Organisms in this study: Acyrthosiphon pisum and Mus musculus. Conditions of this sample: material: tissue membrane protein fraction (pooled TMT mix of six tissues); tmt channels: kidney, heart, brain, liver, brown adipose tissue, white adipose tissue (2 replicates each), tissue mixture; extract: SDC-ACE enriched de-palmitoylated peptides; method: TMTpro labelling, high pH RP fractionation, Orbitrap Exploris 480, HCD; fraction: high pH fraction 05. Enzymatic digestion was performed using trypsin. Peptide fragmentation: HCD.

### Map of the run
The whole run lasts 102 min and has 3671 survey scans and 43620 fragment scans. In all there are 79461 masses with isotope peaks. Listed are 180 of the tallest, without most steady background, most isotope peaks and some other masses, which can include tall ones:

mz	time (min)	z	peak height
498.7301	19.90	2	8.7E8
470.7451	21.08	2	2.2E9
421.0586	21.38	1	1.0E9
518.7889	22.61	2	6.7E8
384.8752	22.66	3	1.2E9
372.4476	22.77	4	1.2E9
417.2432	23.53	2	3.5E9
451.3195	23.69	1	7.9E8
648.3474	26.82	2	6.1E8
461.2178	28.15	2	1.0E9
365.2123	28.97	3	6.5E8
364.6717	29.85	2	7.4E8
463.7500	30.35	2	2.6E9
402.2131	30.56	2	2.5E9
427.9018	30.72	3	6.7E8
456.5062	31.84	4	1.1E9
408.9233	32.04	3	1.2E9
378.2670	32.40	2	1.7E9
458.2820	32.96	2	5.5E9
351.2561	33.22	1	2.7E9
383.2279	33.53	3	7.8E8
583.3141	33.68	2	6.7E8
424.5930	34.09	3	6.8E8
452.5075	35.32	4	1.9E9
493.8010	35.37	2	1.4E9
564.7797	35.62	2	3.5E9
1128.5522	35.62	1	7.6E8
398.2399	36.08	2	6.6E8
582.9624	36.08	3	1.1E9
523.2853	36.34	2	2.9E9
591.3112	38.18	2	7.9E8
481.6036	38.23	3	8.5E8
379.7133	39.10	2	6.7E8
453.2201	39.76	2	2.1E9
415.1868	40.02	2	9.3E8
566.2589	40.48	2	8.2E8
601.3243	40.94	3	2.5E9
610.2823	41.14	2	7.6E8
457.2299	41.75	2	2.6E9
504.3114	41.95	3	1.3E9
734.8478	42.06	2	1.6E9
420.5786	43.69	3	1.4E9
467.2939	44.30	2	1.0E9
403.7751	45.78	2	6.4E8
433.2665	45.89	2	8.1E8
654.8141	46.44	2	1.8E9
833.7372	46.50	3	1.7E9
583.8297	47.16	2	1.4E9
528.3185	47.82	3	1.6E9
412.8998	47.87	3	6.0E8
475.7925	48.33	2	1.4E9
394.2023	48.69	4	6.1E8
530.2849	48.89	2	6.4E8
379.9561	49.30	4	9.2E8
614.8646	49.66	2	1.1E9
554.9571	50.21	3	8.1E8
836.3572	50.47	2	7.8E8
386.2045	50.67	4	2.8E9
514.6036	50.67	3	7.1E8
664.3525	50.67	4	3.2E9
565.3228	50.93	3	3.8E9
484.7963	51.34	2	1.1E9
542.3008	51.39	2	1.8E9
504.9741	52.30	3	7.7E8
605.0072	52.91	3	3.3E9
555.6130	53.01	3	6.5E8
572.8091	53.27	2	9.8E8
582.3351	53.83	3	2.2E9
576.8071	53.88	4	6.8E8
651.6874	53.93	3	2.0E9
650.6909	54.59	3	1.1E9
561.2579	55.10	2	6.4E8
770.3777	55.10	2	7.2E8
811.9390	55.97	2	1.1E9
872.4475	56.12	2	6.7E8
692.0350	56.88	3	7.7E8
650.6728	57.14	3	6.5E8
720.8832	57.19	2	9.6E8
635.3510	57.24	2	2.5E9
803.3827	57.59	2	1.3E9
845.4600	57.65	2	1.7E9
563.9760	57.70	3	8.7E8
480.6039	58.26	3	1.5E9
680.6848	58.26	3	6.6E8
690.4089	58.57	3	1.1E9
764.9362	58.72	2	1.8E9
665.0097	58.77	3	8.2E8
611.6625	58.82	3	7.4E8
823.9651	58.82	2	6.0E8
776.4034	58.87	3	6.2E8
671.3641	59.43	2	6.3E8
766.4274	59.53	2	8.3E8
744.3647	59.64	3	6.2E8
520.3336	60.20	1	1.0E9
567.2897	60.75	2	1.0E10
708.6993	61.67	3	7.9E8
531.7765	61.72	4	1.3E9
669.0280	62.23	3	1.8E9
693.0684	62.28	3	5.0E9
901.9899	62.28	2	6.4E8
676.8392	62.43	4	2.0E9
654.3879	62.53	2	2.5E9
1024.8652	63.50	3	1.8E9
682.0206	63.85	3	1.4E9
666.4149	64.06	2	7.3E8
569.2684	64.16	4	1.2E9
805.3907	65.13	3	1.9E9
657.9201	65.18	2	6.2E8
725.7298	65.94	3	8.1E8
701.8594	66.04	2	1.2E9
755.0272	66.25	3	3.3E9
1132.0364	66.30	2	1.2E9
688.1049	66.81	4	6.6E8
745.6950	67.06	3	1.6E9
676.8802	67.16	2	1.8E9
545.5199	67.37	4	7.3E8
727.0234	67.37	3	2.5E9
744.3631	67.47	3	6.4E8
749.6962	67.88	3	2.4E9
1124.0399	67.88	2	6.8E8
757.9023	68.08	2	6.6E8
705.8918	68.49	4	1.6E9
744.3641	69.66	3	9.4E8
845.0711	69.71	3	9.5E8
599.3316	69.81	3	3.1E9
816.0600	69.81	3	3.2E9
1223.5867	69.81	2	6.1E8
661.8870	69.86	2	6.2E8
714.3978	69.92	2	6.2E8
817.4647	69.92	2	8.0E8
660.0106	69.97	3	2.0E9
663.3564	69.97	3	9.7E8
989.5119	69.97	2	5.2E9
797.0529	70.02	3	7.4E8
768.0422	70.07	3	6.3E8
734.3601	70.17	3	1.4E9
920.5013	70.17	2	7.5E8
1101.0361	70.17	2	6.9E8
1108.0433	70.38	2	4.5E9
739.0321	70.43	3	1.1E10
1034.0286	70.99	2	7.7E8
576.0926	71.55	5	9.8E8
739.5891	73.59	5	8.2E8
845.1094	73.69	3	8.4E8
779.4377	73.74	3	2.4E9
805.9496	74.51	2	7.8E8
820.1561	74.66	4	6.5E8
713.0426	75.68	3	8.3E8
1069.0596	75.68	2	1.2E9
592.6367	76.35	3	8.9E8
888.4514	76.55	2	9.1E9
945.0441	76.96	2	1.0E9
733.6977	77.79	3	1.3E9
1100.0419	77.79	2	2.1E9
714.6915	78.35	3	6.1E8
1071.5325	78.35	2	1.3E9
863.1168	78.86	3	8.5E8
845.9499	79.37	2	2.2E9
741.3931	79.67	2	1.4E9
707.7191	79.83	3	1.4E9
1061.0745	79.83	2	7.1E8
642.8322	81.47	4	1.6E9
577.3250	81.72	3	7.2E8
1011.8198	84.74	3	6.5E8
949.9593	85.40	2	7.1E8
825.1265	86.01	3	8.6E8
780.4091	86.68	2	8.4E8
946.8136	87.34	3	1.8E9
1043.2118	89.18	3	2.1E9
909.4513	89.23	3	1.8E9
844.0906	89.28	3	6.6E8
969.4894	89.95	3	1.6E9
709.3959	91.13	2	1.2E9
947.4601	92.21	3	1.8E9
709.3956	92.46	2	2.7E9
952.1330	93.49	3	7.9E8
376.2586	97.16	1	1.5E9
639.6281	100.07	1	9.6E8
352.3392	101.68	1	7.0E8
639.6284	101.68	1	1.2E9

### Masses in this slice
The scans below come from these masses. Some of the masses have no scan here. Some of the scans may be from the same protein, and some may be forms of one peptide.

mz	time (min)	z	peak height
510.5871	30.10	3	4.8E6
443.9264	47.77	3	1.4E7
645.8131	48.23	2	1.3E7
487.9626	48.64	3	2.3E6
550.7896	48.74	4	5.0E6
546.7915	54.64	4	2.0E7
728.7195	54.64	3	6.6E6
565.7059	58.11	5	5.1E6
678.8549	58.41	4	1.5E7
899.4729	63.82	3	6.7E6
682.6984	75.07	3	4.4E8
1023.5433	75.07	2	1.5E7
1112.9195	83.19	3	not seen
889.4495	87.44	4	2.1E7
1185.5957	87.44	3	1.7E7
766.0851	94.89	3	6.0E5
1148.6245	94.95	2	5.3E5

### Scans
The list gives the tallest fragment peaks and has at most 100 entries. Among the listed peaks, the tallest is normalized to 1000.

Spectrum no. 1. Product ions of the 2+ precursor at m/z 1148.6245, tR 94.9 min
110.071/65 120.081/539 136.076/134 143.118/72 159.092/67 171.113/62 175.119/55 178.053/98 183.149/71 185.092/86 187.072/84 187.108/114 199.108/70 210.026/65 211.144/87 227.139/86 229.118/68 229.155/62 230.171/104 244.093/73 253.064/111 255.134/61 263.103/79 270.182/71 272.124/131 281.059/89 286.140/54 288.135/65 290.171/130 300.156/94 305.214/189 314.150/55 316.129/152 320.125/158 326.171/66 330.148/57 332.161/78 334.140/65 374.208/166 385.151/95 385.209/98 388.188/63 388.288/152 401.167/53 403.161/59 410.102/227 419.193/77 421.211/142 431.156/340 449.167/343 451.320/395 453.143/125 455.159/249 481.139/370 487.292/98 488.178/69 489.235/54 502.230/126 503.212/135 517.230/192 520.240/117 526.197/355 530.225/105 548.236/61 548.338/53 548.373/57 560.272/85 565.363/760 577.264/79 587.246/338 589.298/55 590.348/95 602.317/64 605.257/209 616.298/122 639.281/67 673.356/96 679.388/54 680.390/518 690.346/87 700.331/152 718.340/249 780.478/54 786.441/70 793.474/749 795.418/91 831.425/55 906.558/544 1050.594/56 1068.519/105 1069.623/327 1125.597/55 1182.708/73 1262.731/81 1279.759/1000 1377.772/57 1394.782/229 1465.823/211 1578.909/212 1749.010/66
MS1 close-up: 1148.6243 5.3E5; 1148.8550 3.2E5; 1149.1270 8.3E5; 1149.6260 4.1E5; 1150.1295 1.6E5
Suggested sequence: EGFDVGIIADPLYILDNK[+304.2071]
Match probability: 0.99
Identified fragments: 451.320 (y1 +K[+304.2071]), 565.363 (y2 +N), 680.390 (y3 +D), 793.474 (y4 +L), 906.558 (y5 +I), 1069.623 (y6 +Y), 1182.708 (y7 +L), 1279.759 (y8 +P), 1394.782 (y9 +D), 1465.823 (y10 +A), 1578.909 (y11 +I), 1749.010 (y13 +GI), 187.072 (b2 +EG), 334.140 (b3 +F), 449.167 (b4 +D), 548.236 (b5 +V), 605.257 (b6 +G), 718.340 (b7 +I), 831.425 (b8 +I), 548.338 (y2-17), 1262.731 (y8-17), 1377.772 (y9-17), 316.129 (b3-18), 431.156 (b4-18), 530.225 (b5-18), 587.246 (b6-18), 700.331 (b7-18), 520.240 (a5), 577.264 (a6), 690.346 (a7), 143.118 (GI-28 internal), 171.113 (GI internal), 183.149 (PL-28 internal), 211.144 (PL internal), 229.118 (LD internal), 263.103 (FD internal), 270.182 (VGI internal), 272.124 (DVG internal), 300.156 (IAD internal), 320.125 (GFD internal), 326.171 (DPL internal), 374.208 (PLY internal), 385.209 (DVGI internal), 419.193 (GFDV internal), 487.292 (PLYI internal), 489.235 (DPLY internal), 120.081 (immonium F), 136.076 (immonium Y), 305.214 (whole tag)

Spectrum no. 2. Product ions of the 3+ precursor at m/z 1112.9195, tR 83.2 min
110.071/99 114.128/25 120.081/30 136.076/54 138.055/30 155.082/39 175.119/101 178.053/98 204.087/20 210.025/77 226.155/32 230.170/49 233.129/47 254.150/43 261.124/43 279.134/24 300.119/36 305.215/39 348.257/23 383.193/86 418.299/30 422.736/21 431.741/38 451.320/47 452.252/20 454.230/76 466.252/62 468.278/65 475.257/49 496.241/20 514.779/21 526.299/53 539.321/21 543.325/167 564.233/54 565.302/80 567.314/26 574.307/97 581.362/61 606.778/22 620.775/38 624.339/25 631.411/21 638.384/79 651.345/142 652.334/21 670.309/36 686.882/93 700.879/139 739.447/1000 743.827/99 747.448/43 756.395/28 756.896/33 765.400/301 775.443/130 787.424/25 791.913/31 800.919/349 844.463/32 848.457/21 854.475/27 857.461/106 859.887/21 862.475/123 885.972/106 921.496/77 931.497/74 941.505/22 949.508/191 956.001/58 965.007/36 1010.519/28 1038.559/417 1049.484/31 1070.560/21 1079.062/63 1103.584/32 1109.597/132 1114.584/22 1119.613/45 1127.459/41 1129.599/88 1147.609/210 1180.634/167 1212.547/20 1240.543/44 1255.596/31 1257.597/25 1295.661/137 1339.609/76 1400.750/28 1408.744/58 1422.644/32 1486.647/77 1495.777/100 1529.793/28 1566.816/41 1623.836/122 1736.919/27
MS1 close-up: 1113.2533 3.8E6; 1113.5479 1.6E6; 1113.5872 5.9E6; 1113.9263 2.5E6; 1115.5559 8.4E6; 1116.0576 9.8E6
Suggested sequence: [+304.2071]-YLGHSSPTPGVEALGASLDAAPSDPVPASLR
Match probability: 0.99
Identified fragments: 175.119 (y1 +R), 543.325 (y5), 739.447 (y7 +PV), 854.475 (y8 +D), 941.505 (y9 +S), 1038.559 (y10 +P), 1109.597 (y11 +A), 1180.634 (y12 +A), 1295.661 (y13 +D), 1408.744 (y14 +L), 1495.777 (y15 +S), 1566.816 (y16 +A), 1623.836 (y17 +G), 1736.919 (y18 +L), 468.278 (b1 +[+304.2071]-Y), 581.362 (b2 +L), 638.384 (b3 +G), 775.443 (b4 +H), 862.475 (b5 +S), 431.741 (b5^2), 949.508 (b6 +S), 475.257 (b6^2), 1147.609 (b8 +PT), 574.307 (b8^2), 651.345 (b10^2 +PG), 1400.750 (b11 +V), 700.879 (b11^2), 1529.793 (b12 +E), 765.400 (b12^2), 800.919 (b13^2 +A), 857.461 (b14^2 +L), 885.972 (b15^2 +G), 921.496 (b16^2 +A), 965.007 (b17^2 +S), 1079.062 (b19^2 +LD), 1114.584 (b20^2 +A), 526.299 (y5-17), 844.463 (b5-18), 422.736 (b5-18^2), 931.497 (b6-18), 466.252 (b6-18^2), 514.779 (b7-18^2), 1129.599 (b8-18), 565.302 (b8-18^2), 756.395 (b12-18^2), 791.913 (b13-18^2), 848.457 (b14-18^2), 956.001 (b17-18^2), 747.448 (a4), 1119.613 (a8), 155.082 (PG internal), 254.150 (PGV internal), 300.119 (PSD internal), 383.193 (SPTP internal), 452.252 (PTPGV internal), 454.230 (PGVEA internal), 496.241 (PSDPV internal), 567.314 (PGVEAL internal), 110.071 (immonium H), 136.076 (immonium Y), 305.215 (whole tag), 756.896 (b12-18^2 isotope)

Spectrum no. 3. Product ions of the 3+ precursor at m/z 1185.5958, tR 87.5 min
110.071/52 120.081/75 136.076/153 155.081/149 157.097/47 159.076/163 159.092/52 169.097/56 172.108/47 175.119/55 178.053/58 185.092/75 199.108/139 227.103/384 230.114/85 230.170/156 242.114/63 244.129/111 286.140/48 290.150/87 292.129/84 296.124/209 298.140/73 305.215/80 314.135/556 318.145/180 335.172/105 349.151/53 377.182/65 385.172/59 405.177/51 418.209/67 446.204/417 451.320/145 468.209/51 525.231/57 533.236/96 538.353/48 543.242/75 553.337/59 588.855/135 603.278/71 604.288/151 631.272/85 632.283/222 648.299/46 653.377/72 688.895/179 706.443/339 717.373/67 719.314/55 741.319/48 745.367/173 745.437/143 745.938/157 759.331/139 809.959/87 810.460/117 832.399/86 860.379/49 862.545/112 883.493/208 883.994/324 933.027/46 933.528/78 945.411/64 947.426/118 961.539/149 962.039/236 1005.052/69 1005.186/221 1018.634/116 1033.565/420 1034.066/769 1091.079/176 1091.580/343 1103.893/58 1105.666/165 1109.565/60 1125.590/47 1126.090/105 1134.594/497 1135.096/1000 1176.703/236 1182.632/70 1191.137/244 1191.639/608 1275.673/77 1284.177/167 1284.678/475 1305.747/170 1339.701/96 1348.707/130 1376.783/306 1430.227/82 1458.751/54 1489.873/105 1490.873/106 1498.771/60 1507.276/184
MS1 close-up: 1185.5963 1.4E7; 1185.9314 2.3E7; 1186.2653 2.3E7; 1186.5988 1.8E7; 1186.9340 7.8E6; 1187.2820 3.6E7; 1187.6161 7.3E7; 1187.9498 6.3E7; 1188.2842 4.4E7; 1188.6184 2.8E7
Suggested sequence: SAAPESPGYQWLSDGSGVFEIAEASGVRPGTK[+304.2071]
Match probability: 0.99
Identified fragments: 451.320 (y1 +K[+304.2071]), 706.443 (y4 +PGT), 862.545 (y5 +R), 1018.634 (y7 +GV), 1105.666 (y8 +S), 553.337 (y8^2), 1176.703 (y9 +A), 588.855 (y9^2), 1305.747 (y10 +E), 653.377 (y10^2), 1376.783 (y11 +A), 688.895 (y11^2), 1489.873 (y12 +I), 745.437 (y12^2), 809.959 (y13^2 +E), 883.493 (y14^2 +F), 933.027 (y15^2 +V), 961.539 (y16^2 +G), 1005.052 (y17^2 +S), 1033.565 (y18^2 +G), 1091.079 (y19^2 +D), 1134.594 (y20^2 +S), 1191.137 (y21^2 +L), 1284.177 (y22^2 +W), 159.076 (b2 +SA), 230.114 (b3 +A), 543.242 (b6 +PES), 860.379 (b9 +PGY), 1125.590 (y20-18^2), 1126.090 (y20-17^2), 1182.632 (y21-17^2), 1275.673 (y22-17^2), 1339.701 (y23-17^2), 525.231 (b6-18), 242.114 (SPG internal), 244.129 (SGV internal), 296.124 (PES-18 internal), 298.140 (APE internal), 314.135 (PES internal), 318.145 (PGY internal), 349.151 (GYQ internal), 385.172 (APES internal), 405.177 (SPGY internal), 446.204 (PGYQ internal), 468.209 (PESPG internal), 631.272 (PESPGY internal), 632.283 (PGYQW internal), 745.367 (PGYQWL internal), 120.081 (immonium F), 136.076 (immonium Y), 159.092 (immonium W), 305.215 (whole tag), 745.938 (y12^2 isotope), 810.460 (y13^2 isotope), 883.994 (y14^2 isotope), 933.528 (y15^2 isotope), 962.039 (y16^2 isotope), 1034.066 (y18^2 isotope), 1091.580 (y19^2 isotope), 1135.096 (y20^2 isotope), 1191.639 (y21^2 isotope), 1284.678 (y22^2 isotope), 1490.873 (y12 isotope)

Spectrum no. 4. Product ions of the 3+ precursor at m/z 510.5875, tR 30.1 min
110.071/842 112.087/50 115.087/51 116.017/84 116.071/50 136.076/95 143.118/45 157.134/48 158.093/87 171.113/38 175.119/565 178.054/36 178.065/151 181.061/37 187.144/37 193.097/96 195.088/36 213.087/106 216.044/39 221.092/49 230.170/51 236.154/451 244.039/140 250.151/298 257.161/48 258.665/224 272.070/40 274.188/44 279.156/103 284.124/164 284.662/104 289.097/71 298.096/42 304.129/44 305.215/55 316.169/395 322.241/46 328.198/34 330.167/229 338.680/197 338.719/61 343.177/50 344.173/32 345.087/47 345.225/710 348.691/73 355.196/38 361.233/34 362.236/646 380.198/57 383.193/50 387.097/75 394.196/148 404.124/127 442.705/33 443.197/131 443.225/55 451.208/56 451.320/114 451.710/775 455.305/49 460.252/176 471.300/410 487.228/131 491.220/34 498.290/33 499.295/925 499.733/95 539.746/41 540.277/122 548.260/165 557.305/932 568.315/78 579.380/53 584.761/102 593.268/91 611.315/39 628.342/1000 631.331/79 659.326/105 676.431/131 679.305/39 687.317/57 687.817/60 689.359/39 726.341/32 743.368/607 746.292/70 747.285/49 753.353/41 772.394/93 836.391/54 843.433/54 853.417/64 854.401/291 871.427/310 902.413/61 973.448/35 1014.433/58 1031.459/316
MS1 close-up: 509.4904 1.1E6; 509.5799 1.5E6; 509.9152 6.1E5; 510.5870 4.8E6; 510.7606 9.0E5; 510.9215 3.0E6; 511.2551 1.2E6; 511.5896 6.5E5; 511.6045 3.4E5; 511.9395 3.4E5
Suggested sequence: [+304.2071]-GHC[+57.0215]QDAPDAVR
Match probability: 0.99
Identified fragments: 175.119 (y1 +R), 274.188 (y2 +V), 345.225 (y3 +A), 460.252 (y4 +D), 557.305 (y5 +P), 279.156 (y5^2), 628.342 (y6 +A), 743.368 (y7 +D), 871.427 (y8 +Q), 1031.459 (y9 +C[+57.0215]), 584.761 (y10^2 +H), 362.236 (b1 +[+304.2071]-G), 499.295 (b2 +H), 250.151 (b2^2), 659.326 (b3 +C[+57.0215]), 330.167 (b3^2), 394.196 (b4^2 +Q), 902.413 (b5 +D), 451.710 (b5^2), 973.448 (b6 +A), 487.228 (b6^2), 593.268 (b8^2 +PD), 158.093 (y1-17), 257.161 (y2-17), 328.198 (y3-17), 443.225 (y4-17), 540.277 (y5-17), 611.315 (y6-17), 726.341 (y7-17), 853.417 (y8-18), 854.401 (y8-17), 1014.433 (y9-17), 442.705 (b5-18^2), 443.197 (b5-17^2), 471.300 (a2), 631.331 (a3), 143.118 (AV-28 internal), 171.113 (AV internal), 213.087 (PD internal), 284.124 (DAP internal), 289.097 (C[+57.0215]Q internal), 298.096 (HC[+57.0215] internal), 383.193 (PDAV internal), 404.124 (C[+57.0215]QD internal), 110.071 (immonium H), 112.087 (immonium R-17), 305.215 (whole tag)

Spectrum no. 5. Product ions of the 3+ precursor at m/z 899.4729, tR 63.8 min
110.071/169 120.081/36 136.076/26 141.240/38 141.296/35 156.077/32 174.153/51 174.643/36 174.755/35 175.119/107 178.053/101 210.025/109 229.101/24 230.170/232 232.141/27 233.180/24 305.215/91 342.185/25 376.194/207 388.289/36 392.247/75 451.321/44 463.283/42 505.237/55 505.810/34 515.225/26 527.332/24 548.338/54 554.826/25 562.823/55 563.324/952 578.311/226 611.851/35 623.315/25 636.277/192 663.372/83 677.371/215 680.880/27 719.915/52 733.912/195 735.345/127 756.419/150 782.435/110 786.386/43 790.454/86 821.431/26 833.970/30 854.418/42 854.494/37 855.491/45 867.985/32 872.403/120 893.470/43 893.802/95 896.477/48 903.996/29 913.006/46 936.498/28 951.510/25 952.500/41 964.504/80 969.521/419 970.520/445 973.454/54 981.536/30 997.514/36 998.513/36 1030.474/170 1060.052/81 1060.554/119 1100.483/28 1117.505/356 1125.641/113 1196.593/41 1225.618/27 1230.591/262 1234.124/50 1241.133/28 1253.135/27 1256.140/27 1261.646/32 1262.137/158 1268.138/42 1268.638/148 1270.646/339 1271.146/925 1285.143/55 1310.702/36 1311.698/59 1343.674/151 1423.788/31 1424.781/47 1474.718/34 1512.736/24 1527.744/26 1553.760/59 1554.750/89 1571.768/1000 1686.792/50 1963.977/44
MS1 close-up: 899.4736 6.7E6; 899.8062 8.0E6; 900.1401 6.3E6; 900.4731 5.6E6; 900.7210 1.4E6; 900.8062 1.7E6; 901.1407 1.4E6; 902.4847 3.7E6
Suggested sequence: [+304.2071]-SADK[+304.2071]DPMLLSGTHVMEGSGR
Match probability: 0.99
Identified fragments: 175.119 (y1 +R), 232.141 (y2 +G), 376.194 (y4 +GS), 505.237 (y5 +E), 636.277 (y6 +M), 735.345 (y7 +V), 872.403 (y8 +H), 973.454 (y9 +T), 1030.474 (y10 +G), 1117.505 (y11 +S), 1230.591 (y12 +L), 1343.674 (y13 +L), 1474.718 (y14 +M), 1571.768 (y15 +P), 786.386 (y15^2), 1686.792 (y16 +D), 1060.052 (y17^2 +K[+304.2071]), 392.247 (b1 +[+304.2071]-S), 463.283 (b2 +A), 578.311 (b3 +D), 505.810 (b4^2 +K[+304.2071]), 1125.641 (b5 +D), 563.324 (b5^2), 611.851 (b6^2 +P), 677.371 (b7^2 +M), 733.912 (b8^2 +L), 790.454 (b9^2 +L), 833.970 (b10^2 +S), 913.006 (b12^2 +GT), 981.536 (b13^2 +H), 1261.646 (b19^2), 1100.483 (y11-17), 1553.760 (y15-18), 1554.750 (y15-17), 903.996 (b12-18^2), 1253.135 (b19-17^2), 893.470 (precursor-18^3), 893.802 (precursor-17^3), 229.101 (PM internal), 342.185 (PML internal), 548.338 (DK[+304.2071] internal), 110.071 (immonium H), 305.215 (whole tag), 1060.554 (y17^2 isotope)

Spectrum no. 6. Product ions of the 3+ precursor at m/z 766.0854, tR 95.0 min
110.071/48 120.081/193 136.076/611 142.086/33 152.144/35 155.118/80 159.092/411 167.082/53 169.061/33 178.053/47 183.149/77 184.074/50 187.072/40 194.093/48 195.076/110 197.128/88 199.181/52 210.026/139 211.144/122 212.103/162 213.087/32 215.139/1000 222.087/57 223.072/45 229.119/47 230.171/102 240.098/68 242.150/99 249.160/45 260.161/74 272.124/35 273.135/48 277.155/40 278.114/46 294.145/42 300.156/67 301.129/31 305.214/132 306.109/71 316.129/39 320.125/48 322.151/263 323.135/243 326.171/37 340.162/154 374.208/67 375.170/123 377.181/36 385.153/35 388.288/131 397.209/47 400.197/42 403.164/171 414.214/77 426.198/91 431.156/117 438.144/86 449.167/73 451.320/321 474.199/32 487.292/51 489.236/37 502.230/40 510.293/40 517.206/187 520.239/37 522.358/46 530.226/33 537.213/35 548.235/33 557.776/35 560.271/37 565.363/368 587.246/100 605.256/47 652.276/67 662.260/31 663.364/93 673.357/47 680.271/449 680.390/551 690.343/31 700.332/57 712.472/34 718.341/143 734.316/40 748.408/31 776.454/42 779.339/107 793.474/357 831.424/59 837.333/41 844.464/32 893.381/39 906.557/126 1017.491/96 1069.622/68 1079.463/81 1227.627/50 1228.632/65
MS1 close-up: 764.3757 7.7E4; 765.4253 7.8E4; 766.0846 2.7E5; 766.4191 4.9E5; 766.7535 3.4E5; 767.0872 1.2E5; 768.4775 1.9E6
Same neutral mass as scan 1, at another charge and at about the same time. The peaks in common include scan 1's b7, b8, y1, y2, y3, y4, y5 and y6.
Suggested sequence: EGFDVGIIADPLYILDNK[+304.2071]
Match probability: 0.99
Identified fragments: 451.320 (y1 +K[+304.2071]), 565.363 (y2 +N), 680.390 (y3 +D), 793.474 (y4 +L), 906.557 (y5 +I), 1069.622 (y6 +Y), 187.072 (b2 +EG), 449.167 (b4 +FD), 548.235 (b5 +V), 605.256 (b6 +G), 718.341 (b7 +I), 831.424 (b8 +I), 1017.491 (b10 +AD), 1227.627 (b12 +PL), 663.364 (y3-17), 776.454 (y4-17), 169.061 (b2-18), 316.129 (b3-18), 431.156 (b4-18), 530.226 (b5-18), 587.246 (b6-18), 700.332 (b7-18), 520.239 (a5), 690.343 (a7), 272.124 (DVG internal), 300.156 (IAD internal), 320.125 (GFD internal), 326.171 (DPL internal), 374.208 (PLY internal), 397.209 (IADP internal), 487.292 (PLYI internal), 489.236 (DPLY internal), 120.081 (immonium F), 136.076 (immonium Y), 305.214 (whole tag), 1228.632 (b12 isotope)

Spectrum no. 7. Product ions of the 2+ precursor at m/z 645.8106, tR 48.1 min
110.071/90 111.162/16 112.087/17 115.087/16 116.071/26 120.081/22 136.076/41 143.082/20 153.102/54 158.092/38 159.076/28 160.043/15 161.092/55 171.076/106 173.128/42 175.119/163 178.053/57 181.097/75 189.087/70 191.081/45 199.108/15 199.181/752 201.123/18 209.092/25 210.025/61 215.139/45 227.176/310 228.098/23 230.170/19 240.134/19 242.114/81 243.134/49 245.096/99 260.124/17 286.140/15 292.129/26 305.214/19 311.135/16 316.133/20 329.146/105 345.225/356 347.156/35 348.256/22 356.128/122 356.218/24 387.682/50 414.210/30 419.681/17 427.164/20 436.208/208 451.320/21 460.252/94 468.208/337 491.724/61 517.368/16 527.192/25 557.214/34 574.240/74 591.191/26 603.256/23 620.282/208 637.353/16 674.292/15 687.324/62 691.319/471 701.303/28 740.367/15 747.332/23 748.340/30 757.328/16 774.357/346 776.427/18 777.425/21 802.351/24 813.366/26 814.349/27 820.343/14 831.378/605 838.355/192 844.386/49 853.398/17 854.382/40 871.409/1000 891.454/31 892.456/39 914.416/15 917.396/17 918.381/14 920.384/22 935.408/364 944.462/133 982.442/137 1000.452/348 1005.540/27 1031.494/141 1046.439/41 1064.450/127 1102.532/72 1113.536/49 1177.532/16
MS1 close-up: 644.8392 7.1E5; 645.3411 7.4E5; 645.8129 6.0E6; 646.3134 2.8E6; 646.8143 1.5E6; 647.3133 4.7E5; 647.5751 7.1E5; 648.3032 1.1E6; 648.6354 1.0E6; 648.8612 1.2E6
Suggested sequence: IIEPM[+15.9949]AC[+57.0215]DGLR
Match probability: 0.99
Identified fragments: 175.119 (y1 +R), 345.225 (y3 +GL), 460.252 (y4 +D), 620.282 (y5 +C[+57.0215]), 691.319 (y6 +A), 838.355 (y7 +M[+15.9949]), 419.681 (y7^2), 935.408 (y8 +P), 468.208 (y8^2), 1064.450 (y9 +E), 1177.532 (y10 +I), 227.176 (b2 +II), 356.218 (b3 +E), 831.378 (b7), 158.092 (y1-17), 603.256 (y5-17), 674.292 (y6-17), 774.357 (y7-64), 820.343 (y7-18), 387.682 (y7-64^2), 871.409 (y8-64), 917.396 (y8-18), 918.381 (y8-17), 436.208 (y8-64^2), 1000.452 (y9-64), 1046.439 (y9-18), 1113.536 (y10-64), 813.366 (b7-18), 199.181 (a2), 215.139 (IE-28 internal), 243.134 (IE internal), 245.096 (PM[+15.9949] internal), 286.140 (DGL internal), 316.133 (PM[+15.9949]A internal), 591.191 (PM[+15.9949]AC[+57.0215]D internal), 112.087 (immonium R-17)

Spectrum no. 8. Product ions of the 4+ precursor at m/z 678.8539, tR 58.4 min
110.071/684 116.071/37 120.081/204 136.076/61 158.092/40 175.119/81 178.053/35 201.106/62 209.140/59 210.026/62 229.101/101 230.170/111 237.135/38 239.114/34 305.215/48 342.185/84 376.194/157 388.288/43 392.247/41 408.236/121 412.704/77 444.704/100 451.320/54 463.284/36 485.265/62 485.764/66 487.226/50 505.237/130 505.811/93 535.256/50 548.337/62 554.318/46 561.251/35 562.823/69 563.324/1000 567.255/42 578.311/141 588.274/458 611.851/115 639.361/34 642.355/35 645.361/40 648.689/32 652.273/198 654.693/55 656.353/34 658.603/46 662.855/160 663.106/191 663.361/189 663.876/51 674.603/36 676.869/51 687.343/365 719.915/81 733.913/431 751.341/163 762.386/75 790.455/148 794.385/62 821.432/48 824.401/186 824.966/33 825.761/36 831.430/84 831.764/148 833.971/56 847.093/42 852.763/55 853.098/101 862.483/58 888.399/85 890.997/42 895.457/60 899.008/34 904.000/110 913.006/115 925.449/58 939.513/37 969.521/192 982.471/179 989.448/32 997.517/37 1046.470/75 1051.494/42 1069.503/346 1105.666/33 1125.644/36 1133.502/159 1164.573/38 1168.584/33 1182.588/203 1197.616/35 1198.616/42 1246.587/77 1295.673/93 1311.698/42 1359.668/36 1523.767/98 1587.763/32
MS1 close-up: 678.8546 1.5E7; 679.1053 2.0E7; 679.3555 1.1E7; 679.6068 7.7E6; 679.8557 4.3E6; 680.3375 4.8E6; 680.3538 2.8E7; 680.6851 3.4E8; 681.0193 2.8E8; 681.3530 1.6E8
Against scan 5, this peptide measures about 15.99 Da heavier. The peaks in common include scan 5's b6^2, b8^2, b9^2, b10^2, b12^2, y1, y4 and y5. Moved by the same mass: scan 5's y6 to 652.273, y7 to 751.341, y8 to 888.399, y9 to 989.448, y10 to 1046.470.
Suggested sequence: [+304.2071]-SADK[+304.2071]DPMLLSGTHVM[+15.9949]EGSGR
Match probability: 0.99
Identified fragments: 175.119 (y1 +R), 376.194 (y4 +GSG), 505.237 (y5 +E), 652.273 (y6 +M[+15.9949]), 751.341 (y7 +V), 888.399 (y8 +H), 444.704 (y8^2), 989.448 (y9 +T), 1046.470 (y10 +G), 1133.502 (y11 +S), 567.255 (y11^2), 1246.587 (y12 +L), 1359.668 (y13 +L), 1587.763 (y15 +PM), 794.385 (y15^2), 392.247 (b1 +[+304.2071]-S), 463.284 (b2 +A), 578.311 (b3 +D), 505.811 (b4^2 +K[+304.2071]), 1125.644 (b5 +D), 563.324 (b5^2), 611.851 (b6^2 +P), 733.913 (b8^2 +ML), 790.455 (b9^2 +L), 833.971 (b10^2 +S), 862.483 (b11^2 +G), 913.006 (b12^2 +T), 654.693 (b13^3 +H), 1197.616 (b17^2), 158.092 (y1-17), 487.226 (y5-18), 588.274 (y6-64), 687.343 (y7-64), 824.401 (y8-64), 412.704 (y8-64^2), 925.449 (y9-64), 982.471 (y10-64), 1069.503 (y11-64), 535.256 (y11-64^2), 1182.588 (y12-64), 1295.673 (y13-64), 1523.767 (y15-64), 762.386 (y15-64^2), 554.318 (b5-18^2), 824.966 (b10-18^2), 904.000 (b12-18^2), 662.855 (precursor-64^4), 674.603 (precursor-17^4), 201.106 (PM-28 internal), 209.140 (HV-28 internal), 229.101 (PM internal), 237.135 (HV internal), 239.114 (TH internal), 342.185 (PML internal), 548.337 (DK[+304.2071] internal), 663.361 (DK[+304.2071]D internal), 110.071 (immonium H), 305.215 (whole tag), 663.106 (precursor-64^4 isotope)

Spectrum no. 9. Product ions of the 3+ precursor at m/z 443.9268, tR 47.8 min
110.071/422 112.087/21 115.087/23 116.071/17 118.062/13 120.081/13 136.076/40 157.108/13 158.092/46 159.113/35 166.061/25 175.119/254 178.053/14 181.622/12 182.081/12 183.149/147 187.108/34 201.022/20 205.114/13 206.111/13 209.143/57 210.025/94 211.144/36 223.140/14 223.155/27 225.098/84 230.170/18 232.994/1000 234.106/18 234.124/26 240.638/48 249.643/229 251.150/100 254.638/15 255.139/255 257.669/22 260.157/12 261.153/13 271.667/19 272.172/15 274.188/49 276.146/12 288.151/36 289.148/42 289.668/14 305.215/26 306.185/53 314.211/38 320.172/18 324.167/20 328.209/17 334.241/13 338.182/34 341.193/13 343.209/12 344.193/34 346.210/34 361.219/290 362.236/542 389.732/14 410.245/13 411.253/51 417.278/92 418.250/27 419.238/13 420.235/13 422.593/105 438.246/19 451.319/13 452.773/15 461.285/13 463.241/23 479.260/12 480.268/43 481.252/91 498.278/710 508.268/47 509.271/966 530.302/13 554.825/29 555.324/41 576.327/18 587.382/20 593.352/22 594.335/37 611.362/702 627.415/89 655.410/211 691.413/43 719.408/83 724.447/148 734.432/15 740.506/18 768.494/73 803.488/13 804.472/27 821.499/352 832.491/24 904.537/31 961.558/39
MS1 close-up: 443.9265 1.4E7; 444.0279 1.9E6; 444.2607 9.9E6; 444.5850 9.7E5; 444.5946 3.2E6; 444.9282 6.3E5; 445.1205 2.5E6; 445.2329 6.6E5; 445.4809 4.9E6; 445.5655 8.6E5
Suggested sequence: [+304.2071]-GM[+15.9949]PLLHSVR
Match probability: 0.99
Identified fragments: 175.119 (y1 +R), 274.188 (y2 +V), 361.219 (y3 +S), 498.278 (y4 +H), 249.643 (y4^2), 611.362 (y5 +L), 306.185 (y5^2), 724.447 (y6 +L), 821.499 (y7 +P), 411.253 (y7^2), 362.236 (b1 +[+304.2071]-G), 509.271 (b2 +M[+15.9949]), 719.408 (b4 +PL), 832.491 (b5 +L), 157.108 (y1-18), 158.092 (y1-17), 343.209 (y3-18), 344.193 (y3-17), 480.268 (y4-18), 481.252 (y4-17), 240.638 (y4-18^2), 593.352 (y5-18), 594.335 (y5-17), 803.488 (y7-18), 804.472 (y7-17), 904.537 (y8-64), 655.410 (b4-64), 768.494 (b5-64), 334.241 (a1), 691.413 (a4), 422.593 (precursor-64^3), 438.246 (precursor-17^3), 159.113 (SV-28 internal), 183.149 (PL-28 internal), 187.108 (SV internal), 211.144 (PL internal), 223.155 (LH-28 internal), 225.098 (HS internal), 251.150 (LH internal), 320.172 (LHS-18 internal), 324.167 (HSV internal), 338.182 (LHS internal), 461.285 (PLLH internal), 110.071 (immonium H), 112.087 (immonium R-17), 305.215 (whole tag)

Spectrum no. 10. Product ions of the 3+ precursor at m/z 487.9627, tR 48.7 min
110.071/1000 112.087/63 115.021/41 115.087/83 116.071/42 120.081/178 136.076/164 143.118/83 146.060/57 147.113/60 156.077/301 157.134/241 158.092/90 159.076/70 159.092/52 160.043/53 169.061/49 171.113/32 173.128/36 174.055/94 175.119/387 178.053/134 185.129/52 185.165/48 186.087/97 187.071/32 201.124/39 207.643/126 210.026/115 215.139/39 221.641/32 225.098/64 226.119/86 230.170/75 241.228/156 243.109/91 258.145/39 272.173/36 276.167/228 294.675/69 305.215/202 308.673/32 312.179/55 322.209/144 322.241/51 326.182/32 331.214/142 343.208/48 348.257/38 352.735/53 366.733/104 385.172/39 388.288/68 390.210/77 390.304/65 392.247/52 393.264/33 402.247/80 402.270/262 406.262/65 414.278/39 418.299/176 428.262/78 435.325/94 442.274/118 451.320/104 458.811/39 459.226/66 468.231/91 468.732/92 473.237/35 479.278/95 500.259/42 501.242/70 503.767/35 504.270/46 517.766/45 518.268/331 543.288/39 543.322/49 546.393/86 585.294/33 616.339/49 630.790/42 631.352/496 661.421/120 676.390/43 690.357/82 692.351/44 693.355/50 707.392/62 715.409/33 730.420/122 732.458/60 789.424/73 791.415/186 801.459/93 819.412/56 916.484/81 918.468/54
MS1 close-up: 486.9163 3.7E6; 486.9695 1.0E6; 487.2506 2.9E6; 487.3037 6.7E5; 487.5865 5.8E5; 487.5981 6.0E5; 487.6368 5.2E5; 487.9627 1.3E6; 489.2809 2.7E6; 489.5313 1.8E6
Suggested sequence: LK[+304.2071]DAVIQNTR
Match probability: 0.99
Identified fragments: 175.119 (y1 +R), 276.167 (y2 +T), 390.210 (y3 +N), 518.268 (y4 +Q), 631.352 (y5 +I), 730.420 (y6 +V), 801.459 (y7 +A), 916.484 (y8 +D), 546.393 (b2 +LK[+304.2071]), 661.421 (b3 +D), 331.214 (b3^2), 732.458 (b4 +A), 366.733 (b4^2), 158.092 (y1-17), 500.259 (y4-18), 501.242 (y4-17), 322.209 (b3-18^2), 112.087 (immonium R-17), 305.215 (whole tag)

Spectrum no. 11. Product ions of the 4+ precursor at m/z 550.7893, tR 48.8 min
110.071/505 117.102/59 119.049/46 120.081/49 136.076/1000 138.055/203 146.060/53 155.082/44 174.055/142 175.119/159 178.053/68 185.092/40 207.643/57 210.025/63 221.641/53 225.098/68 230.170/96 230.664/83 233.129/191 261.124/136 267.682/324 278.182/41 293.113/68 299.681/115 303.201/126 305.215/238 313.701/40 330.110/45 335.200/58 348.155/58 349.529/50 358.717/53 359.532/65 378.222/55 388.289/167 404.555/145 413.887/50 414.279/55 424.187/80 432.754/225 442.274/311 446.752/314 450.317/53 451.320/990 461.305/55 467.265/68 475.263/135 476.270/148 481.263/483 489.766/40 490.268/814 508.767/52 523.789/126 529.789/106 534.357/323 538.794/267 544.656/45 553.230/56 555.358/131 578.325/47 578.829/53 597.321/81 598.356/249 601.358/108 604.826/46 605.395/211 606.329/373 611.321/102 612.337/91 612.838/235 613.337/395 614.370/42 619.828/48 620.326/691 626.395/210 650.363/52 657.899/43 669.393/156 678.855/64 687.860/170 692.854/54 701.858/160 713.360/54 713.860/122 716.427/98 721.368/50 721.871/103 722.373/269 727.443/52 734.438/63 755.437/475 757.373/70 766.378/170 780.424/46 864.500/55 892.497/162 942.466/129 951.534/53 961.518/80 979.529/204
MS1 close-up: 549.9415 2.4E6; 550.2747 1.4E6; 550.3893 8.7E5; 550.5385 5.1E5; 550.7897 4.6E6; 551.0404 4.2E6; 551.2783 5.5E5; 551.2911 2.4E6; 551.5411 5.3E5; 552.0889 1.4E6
Suggested sequence: [+304.2071]-HLAEHSPYYEAM[+15.9949]K[+304.2071]
Match probability: 0.99
Identified fragments: 451.320 (y1 +K[+304.2071]), 598.356 (y2 +M[+15.9949]), 299.681 (y2^2), 669.393 (y3 +A), 335.200 (y3^2), 442.274 (b1 +[+304.2071]-H), 221.641 (b1^2), 555.358 (b2 +L), 278.182 (b2^2), 626.395 (b3 +A), 313.701 (b3^2), 755.437 (b4 +E), 378.222 (b4^2), 892.497 (b5 +H), 446.752 (b5^2), 979.529 (b6 +S), 490.268 (b6^2), 538.794 (b7^2 +P), 359.532 (b7^3), 620.326 (b8^2 +Y), 413.887 (b8^3), 701.858 (b9^2 +Y), 766.378 (b10^2 +E), 534.357 (y2-64), 267.682 (y2-64^2), 605.395 (y3-64), 303.201 (y3-64^2), 734.438 (y4-64), 780.424 (y4-18), 961.518 (b6-18), 481.263 (b6-18^2), 529.789 (b7-18^2), 692.854 (b9-18^2), 757.373 (b10-18^2), 414.279 (a1), 727.443 (a4), 864.500 (a5), 951.534 (a6), 185.092 (SP internal), 225.098 (HS internal), 233.129 (PY-28 internal), 261.124 (PY internal), 293.113 (YE internal), 348.155 (SPY internal), 424.187 (PYY internal), 553.230 (PYYE internal), 110.071 (immonium H), 136.076 (immonium Y), 305.215 (whole tag)

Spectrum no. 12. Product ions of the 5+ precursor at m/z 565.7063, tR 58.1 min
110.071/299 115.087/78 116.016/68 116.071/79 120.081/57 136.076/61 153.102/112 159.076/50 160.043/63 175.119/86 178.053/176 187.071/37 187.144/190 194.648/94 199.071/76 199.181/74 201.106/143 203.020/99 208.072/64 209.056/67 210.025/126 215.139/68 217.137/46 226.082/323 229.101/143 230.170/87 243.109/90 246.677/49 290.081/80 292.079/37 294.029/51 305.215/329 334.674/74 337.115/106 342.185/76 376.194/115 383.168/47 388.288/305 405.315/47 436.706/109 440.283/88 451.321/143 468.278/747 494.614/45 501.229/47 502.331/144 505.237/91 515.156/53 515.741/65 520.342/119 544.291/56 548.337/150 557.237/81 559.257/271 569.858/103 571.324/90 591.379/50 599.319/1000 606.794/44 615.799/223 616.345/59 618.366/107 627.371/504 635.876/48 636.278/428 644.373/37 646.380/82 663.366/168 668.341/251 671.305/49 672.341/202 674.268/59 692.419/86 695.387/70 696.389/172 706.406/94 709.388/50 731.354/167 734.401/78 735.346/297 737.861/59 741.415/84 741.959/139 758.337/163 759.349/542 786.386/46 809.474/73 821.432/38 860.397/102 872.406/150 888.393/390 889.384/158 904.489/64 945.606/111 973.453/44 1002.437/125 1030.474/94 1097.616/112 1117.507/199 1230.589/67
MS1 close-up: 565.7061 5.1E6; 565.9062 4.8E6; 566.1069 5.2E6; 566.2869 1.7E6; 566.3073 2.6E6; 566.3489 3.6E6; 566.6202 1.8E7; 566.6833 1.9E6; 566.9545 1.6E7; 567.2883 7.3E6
Relative to scan 5, this peptide measures about 128.10 Da heavier. Shared peaks include that scan's y6, y7, y8, y9, y10, y11, y12 and y15^2. Shifted by that mass, divided by the ion's charge: scan 5's b1 to 520.342 (b2 here), b2 to 591.379 (b3 here), b3 to 706.406 (b4 here), b4^2 to 569.858 (b5^2 here), b5^2 to 627.371 (b6^2 here).
Suggested sequence: K[+304.2071]SADK[+304.2071]DPMLLSGTHVMEGSGR
Match probability: 0.95
Identified fragments: 175.119 (y1 +R), 376.194 (y4 +GSG), 505.237 (y5 +E), 636.278 (y6 +M), 735.346 (y7 +V), 872.406 (y8 +H), 436.706 (y8^2), 973.453 (y9 +T), 1030.474 (y10 +G), 515.741 (y10^2), 1117.507 (y11 +S), 559.257 (y11^2), 1230.589 (y12 +L), 615.799 (y12^2), 672.341 (y13^2 +L), 737.861 (y14^2 +M), 786.386 (y15^2 +P), 520.342 (b2 +K[+304.2071]S), 591.379 (b3 +A), 706.406 (b4 +D), 569.858 (b5^2 +K[+304.2071]), 627.371 (b6^2 +D), 741.415 (b8^2 +PM), 494.614 (b8^3), 606.794 (y12-18^2), 502.331 (b2-18), 618.366 (b6-18^2), 405.315 (a1), 342.185 (PML internal), 383.168 (SGTH internal), 599.319 (PMLLSG internal), 663.366 (DK[+304.2071]D internal), 734.401 (ADK[+304.2071]D internal), 110.071 (immonium H), 305.215 (whole tag)

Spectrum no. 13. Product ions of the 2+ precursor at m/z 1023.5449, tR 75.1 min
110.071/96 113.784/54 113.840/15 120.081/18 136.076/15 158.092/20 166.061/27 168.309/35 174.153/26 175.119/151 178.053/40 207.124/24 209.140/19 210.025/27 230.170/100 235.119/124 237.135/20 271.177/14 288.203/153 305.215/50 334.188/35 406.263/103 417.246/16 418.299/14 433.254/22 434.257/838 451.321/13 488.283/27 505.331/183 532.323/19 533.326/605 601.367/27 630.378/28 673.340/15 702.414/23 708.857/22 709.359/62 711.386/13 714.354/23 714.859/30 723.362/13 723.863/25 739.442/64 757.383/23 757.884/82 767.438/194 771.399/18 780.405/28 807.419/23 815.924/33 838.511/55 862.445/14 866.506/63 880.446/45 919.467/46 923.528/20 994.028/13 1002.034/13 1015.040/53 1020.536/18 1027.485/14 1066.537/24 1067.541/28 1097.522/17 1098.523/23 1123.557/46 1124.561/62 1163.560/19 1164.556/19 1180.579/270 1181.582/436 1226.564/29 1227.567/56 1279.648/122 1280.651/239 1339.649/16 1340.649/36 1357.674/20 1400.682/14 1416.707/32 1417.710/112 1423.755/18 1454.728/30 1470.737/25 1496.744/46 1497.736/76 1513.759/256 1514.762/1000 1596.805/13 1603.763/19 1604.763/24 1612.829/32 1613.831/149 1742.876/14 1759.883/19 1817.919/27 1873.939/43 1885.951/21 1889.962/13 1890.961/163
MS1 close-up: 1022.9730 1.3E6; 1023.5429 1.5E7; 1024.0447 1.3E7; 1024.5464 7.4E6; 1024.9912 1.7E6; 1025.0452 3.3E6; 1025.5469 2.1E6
Suggested sequence: [+304.2071]-EVPHVGGFGC[+57.0215]TLAELR
Match probability: 0.99
Identified fragments: 175.119 (y1 +R), 288.203 (y2 +L), 417.246 (y3 +E), 488.283 (y4 +A), 601.367 (y5 +L), 702.414 (y6 +T), 862.445 (y7 +C[+57.0215]), 919.467 (y8 +G), 1066.537 (y9 +F), 1123.557 (y10 +G), 1180.579 (y11 +G), 1279.648 (y12 +V), 1416.707 (y13 +H), 708.857 (y13^2), 1513.759 (y14 +P), 757.383 (y14^2), 1612.829 (y15 +V), 434.257 (b1 +[+304.2071]-E), 533.326 (b2 +V), 630.378 (b3 +P), 767.438 (b4 +H), 866.506 (b5 +V), 923.528 (b6 +G), 723.362 (b11^2), 158.092 (y1-17), 271.177 (y2-17), 1163.560 (y11-17), 1496.744 (y14-17), 714.354 (b11-18^2), 406.263 (a1), 505.331 (a2), 739.442 (a4), 838.511 (a5), 207.124 (PH-28 internal), 209.140 (HV-28 internal), 235.119 (PH internal), 237.135 (HV internal), 334.188 (VPH internal), 433.254 (VPHV internal), 110.071 (immonium H), 120.081 (immonium F), 305.215 (whole tag), 714.859 (b11-18^2 isotope), 1067.541 (y9 isotope), 1124.561 (y10 isotope), 1164.556 (y11-17 isotope), 1497.736 (y14-17 isotope)

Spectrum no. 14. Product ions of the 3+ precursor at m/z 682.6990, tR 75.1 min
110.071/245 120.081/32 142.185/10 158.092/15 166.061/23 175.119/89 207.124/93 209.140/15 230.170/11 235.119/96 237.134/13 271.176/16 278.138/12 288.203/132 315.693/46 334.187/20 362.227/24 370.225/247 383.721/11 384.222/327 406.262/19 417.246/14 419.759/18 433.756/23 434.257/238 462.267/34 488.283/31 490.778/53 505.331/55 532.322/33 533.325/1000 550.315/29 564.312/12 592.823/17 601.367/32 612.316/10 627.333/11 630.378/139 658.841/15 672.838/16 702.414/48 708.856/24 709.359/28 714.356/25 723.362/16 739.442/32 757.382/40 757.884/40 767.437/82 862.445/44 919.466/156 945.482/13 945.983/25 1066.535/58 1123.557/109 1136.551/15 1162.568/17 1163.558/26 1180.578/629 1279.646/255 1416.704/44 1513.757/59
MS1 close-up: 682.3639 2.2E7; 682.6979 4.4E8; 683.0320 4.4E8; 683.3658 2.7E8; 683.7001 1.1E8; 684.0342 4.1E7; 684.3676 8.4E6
The same neutral mass as scan 13, in a different charge state and at about the same time. Shared peaks include scan 13's y9, y10, y11, y12, y13, y13^2, y14 and y14^2.
Suggested sequence: [+304.2071]-EVPHVGGFGC[+57.0215]TLAELR
Match probability: 0.99
Identified fragments: 175.119 (y1 +R), 288.203 (y2 +L), 417.246 (y3 +E), 488.283 (y4 +A), 601.367 (y5 +L), 702.414 (y6 +T), 862.445 (y7 +C[+57.0215]), 919.466 (y8 +G), 1066.535 (y9 +F), 1123.557 (y10 +G), 1180.578 (y11 +G), 1279.646 (y12 +V), 1416.704 (y13 +H), 708.856 (y13^2), 1513.757 (y14 +P), 757.382 (y14^2), 434.257 (b1 +[+304.2071]-E), 533.325 (b2 +V), 630.378 (b3 +P), 767.437 (b4 +H), 384.222 (b4^2), 433.756 (b5^2 +V), 462.267 (b6^2 +G), 490.778 (b7^2 +G), 564.312 (b8^2 +F), 592.823 (b9^2 +G), 672.838 (b10^2 +C[+57.0215]), 723.362 (b11^2 +T), 158.092 (y1-17), 271.176 (y2-17), 1162.568 (y11-18), 1163.558 (y11-17), 714.356 (b11-18^2), 406.262 (a1), 505.331 (a2), 739.442 (a4), 207.124 (PH-28 internal), 209.140 (HV-28 internal), 235.119 (PH internal), 237.134 (HV internal), 334.187 (VPH internal), 110.071 (immonium H), 120.081 (immonium F), 709.359 (y13^2 isotope), 757.884 (y14^2 isotope)

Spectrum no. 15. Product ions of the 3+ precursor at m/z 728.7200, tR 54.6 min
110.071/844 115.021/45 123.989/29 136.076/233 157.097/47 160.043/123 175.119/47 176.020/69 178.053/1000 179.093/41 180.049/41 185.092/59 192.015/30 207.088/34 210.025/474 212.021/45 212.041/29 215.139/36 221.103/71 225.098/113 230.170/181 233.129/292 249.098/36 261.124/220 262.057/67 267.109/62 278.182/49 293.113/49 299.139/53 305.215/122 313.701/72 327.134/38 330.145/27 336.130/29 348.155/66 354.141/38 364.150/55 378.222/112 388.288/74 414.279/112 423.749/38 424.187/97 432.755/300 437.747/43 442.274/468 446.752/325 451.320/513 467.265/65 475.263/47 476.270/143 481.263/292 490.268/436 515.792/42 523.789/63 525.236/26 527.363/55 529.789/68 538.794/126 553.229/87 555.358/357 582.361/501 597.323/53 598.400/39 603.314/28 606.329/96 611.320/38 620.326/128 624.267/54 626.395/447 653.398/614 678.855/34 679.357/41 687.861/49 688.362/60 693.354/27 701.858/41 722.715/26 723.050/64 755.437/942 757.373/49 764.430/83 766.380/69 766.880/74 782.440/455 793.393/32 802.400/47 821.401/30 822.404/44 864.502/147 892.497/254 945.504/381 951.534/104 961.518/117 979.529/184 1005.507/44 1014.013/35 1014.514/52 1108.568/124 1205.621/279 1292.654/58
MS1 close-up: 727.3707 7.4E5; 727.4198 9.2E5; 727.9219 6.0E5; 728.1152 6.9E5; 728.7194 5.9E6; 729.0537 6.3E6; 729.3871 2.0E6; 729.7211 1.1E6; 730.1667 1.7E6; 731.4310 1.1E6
Relative to scan 11, this peptide measures about 15.99 Da lighter. Shared peaks include scan 11's b5^2, b6, b6^2, b7^2, b8^2, b9^2, b10^2 and y1. Moved by the same mass: scan 11's y2 to 582.361, y3 to 653.398.
Suggested sequence: [+304.2071]-HLAEHSPYYEAMK[+304.2071]
Match probability: 0.99
Identified fragments: 451.320 (y1 +K[+304.2071]), 582.361 (y2 +M), 653.398 (y3 +A), 782.440 (y4 +E), 945.504 (y5 +Y), 1108.568 (y6 +Y), 1205.621 (y7 +P), 603.314 (y7^2), 1292.654 (y8 +S), 442.274 (b1 +[+304.2071]-H), 555.358 (b2 +L), 278.182 (b2^2), 626.395 (b3 +A), 313.701 (b3^2), 755.437 (b4 +E), 378.222 (b4^2), 892.497 (b5 +H), 446.752 (b5^2), 979.529 (b6 +S), 490.268 (b6^2), 538.794 (b7^2 +P), 620.326 (b8^2 +Y), 701.858 (b9^2 +Y), 766.380 (b10^2 +E), 764.430 (y4-18), 437.747 (b5-18^2), 961.518 (b6-18), 481.263 (b6-18^2), 529.789 (b7-18^2), 611.320 (b8-18^2), 757.373 (b10-18^2), 414.279 (a1), 527.363 (a2), 598.400 (a3), 864.502 (a5), 951.534 (a6), 722.715 (precursor-18^3), 723.050 (precursor-17^3), 157.097 (SP-28 internal), 185.092 (SP internal), 207.088 (HS-18 internal), 225.098 (HS internal), 233.129 (PY-28 internal), 249.098 (EH-18 internal), 261.124 (PY internal), 267.109 (EH internal), 293.113 (YE internal), 299.139 (YY-28 internal), 327.134 (YY internal), 330.145 (SPY-18 internal), 336.130 (EHS-18 internal), 348.155 (SPY internal), 354.141 (EHS internal), 364.150 (YEA internal), 424.187 (PYY internal), 553.229 (PYYE internal), 624.267 (PYYEA internal), 110.071 (immonium H), 136.076 (immonium Y), 305.215 (whole tag), 766.880 (b10^2 isotope)

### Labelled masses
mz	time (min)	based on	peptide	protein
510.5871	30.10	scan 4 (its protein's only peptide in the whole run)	[+304.2071]-GHC[+57.0215]QDAPDAVR	Spred2 (rests on one peptide)
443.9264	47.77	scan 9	[+304.2071]-GM[+15.9949]PLLHSVR	Slc27a5
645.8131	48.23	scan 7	IIEPM[+15.9949]AC[+57.0215]DGLR	Atp2b3
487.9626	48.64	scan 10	LK[+304.2071]DAVIQNTR	Slc27a5
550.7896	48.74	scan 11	[+304.2071]-HLAEHSPYYEAM[+15.9949]K[+304.2071]	Trap1
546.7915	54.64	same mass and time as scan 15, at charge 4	[+304.2071]-HLAEHSPYYEAMK[+304.2071]	Trap1
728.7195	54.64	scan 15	[+304.2071]-HLAEHSPYYEAMK[+304.2071]	Trap1
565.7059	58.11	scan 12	K[+304.2071]SADK[+304.2071]DPMLLSGTHVMEGSGR	Atp2b3
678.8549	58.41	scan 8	[+304.2071]-SADK[+304.2071]DPMLLSGTHVM[+15.9949]EGSGR	Atp2b3
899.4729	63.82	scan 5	[+304.2071]-SADK[+304.2071]DPMLLSGTHVMEGSGR	Atp2b3
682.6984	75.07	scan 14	[+304.2071]-EVPHVGGFGC[+57.0215]TLAELR	Atp2b3
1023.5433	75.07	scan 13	[+304.2071]-EVPHVGGFGC[+57.0215]TLAELR	Atp2b3
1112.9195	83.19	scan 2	[+304.2071]-YLGHSSPTPGVEALGASLDAAPSDPVPASLR	Slc27a5
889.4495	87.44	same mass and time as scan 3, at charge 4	SAAPESPGYQWLSDGSGVFEIAEASGVRPGTK[+304.2071]	Trap1
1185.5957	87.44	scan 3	SAAPESPGYQWLSDGSGVFEIAEASGVRPGTK[+304.2071]	Trap1
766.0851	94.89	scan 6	EGFDVGIIADPLYILDNK[+304.2071]	Slc27a5
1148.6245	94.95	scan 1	EGFDVGIIADPLYILDNK[+304.2071]	Slc27a5

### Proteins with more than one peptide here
- Scans 1, 2, 6, 9 and 10: 4 peptides of Long-chain fatty acid transport protein 5 (Slc27a5, Q4LDG0). These scans cover residues 162-171, 209-217, 250-280 and 650-667 of its 689 residues.
- Scans 3, 11 and 15: 2 peptides of Heat shock protein 75 kDa, mitochondrial (Trap1, Q9CQN1). These scans cover residues 223-254 and 508-520 of its 706 residues.
- Scans 5, 7, 8, 12, 13 and 14: 4 peptides of Calcium-transporting ATPase (Atp2b3, Q0VF55). These scans cover residues 20-35, 253-273 and 634-644 of its 1220 residues.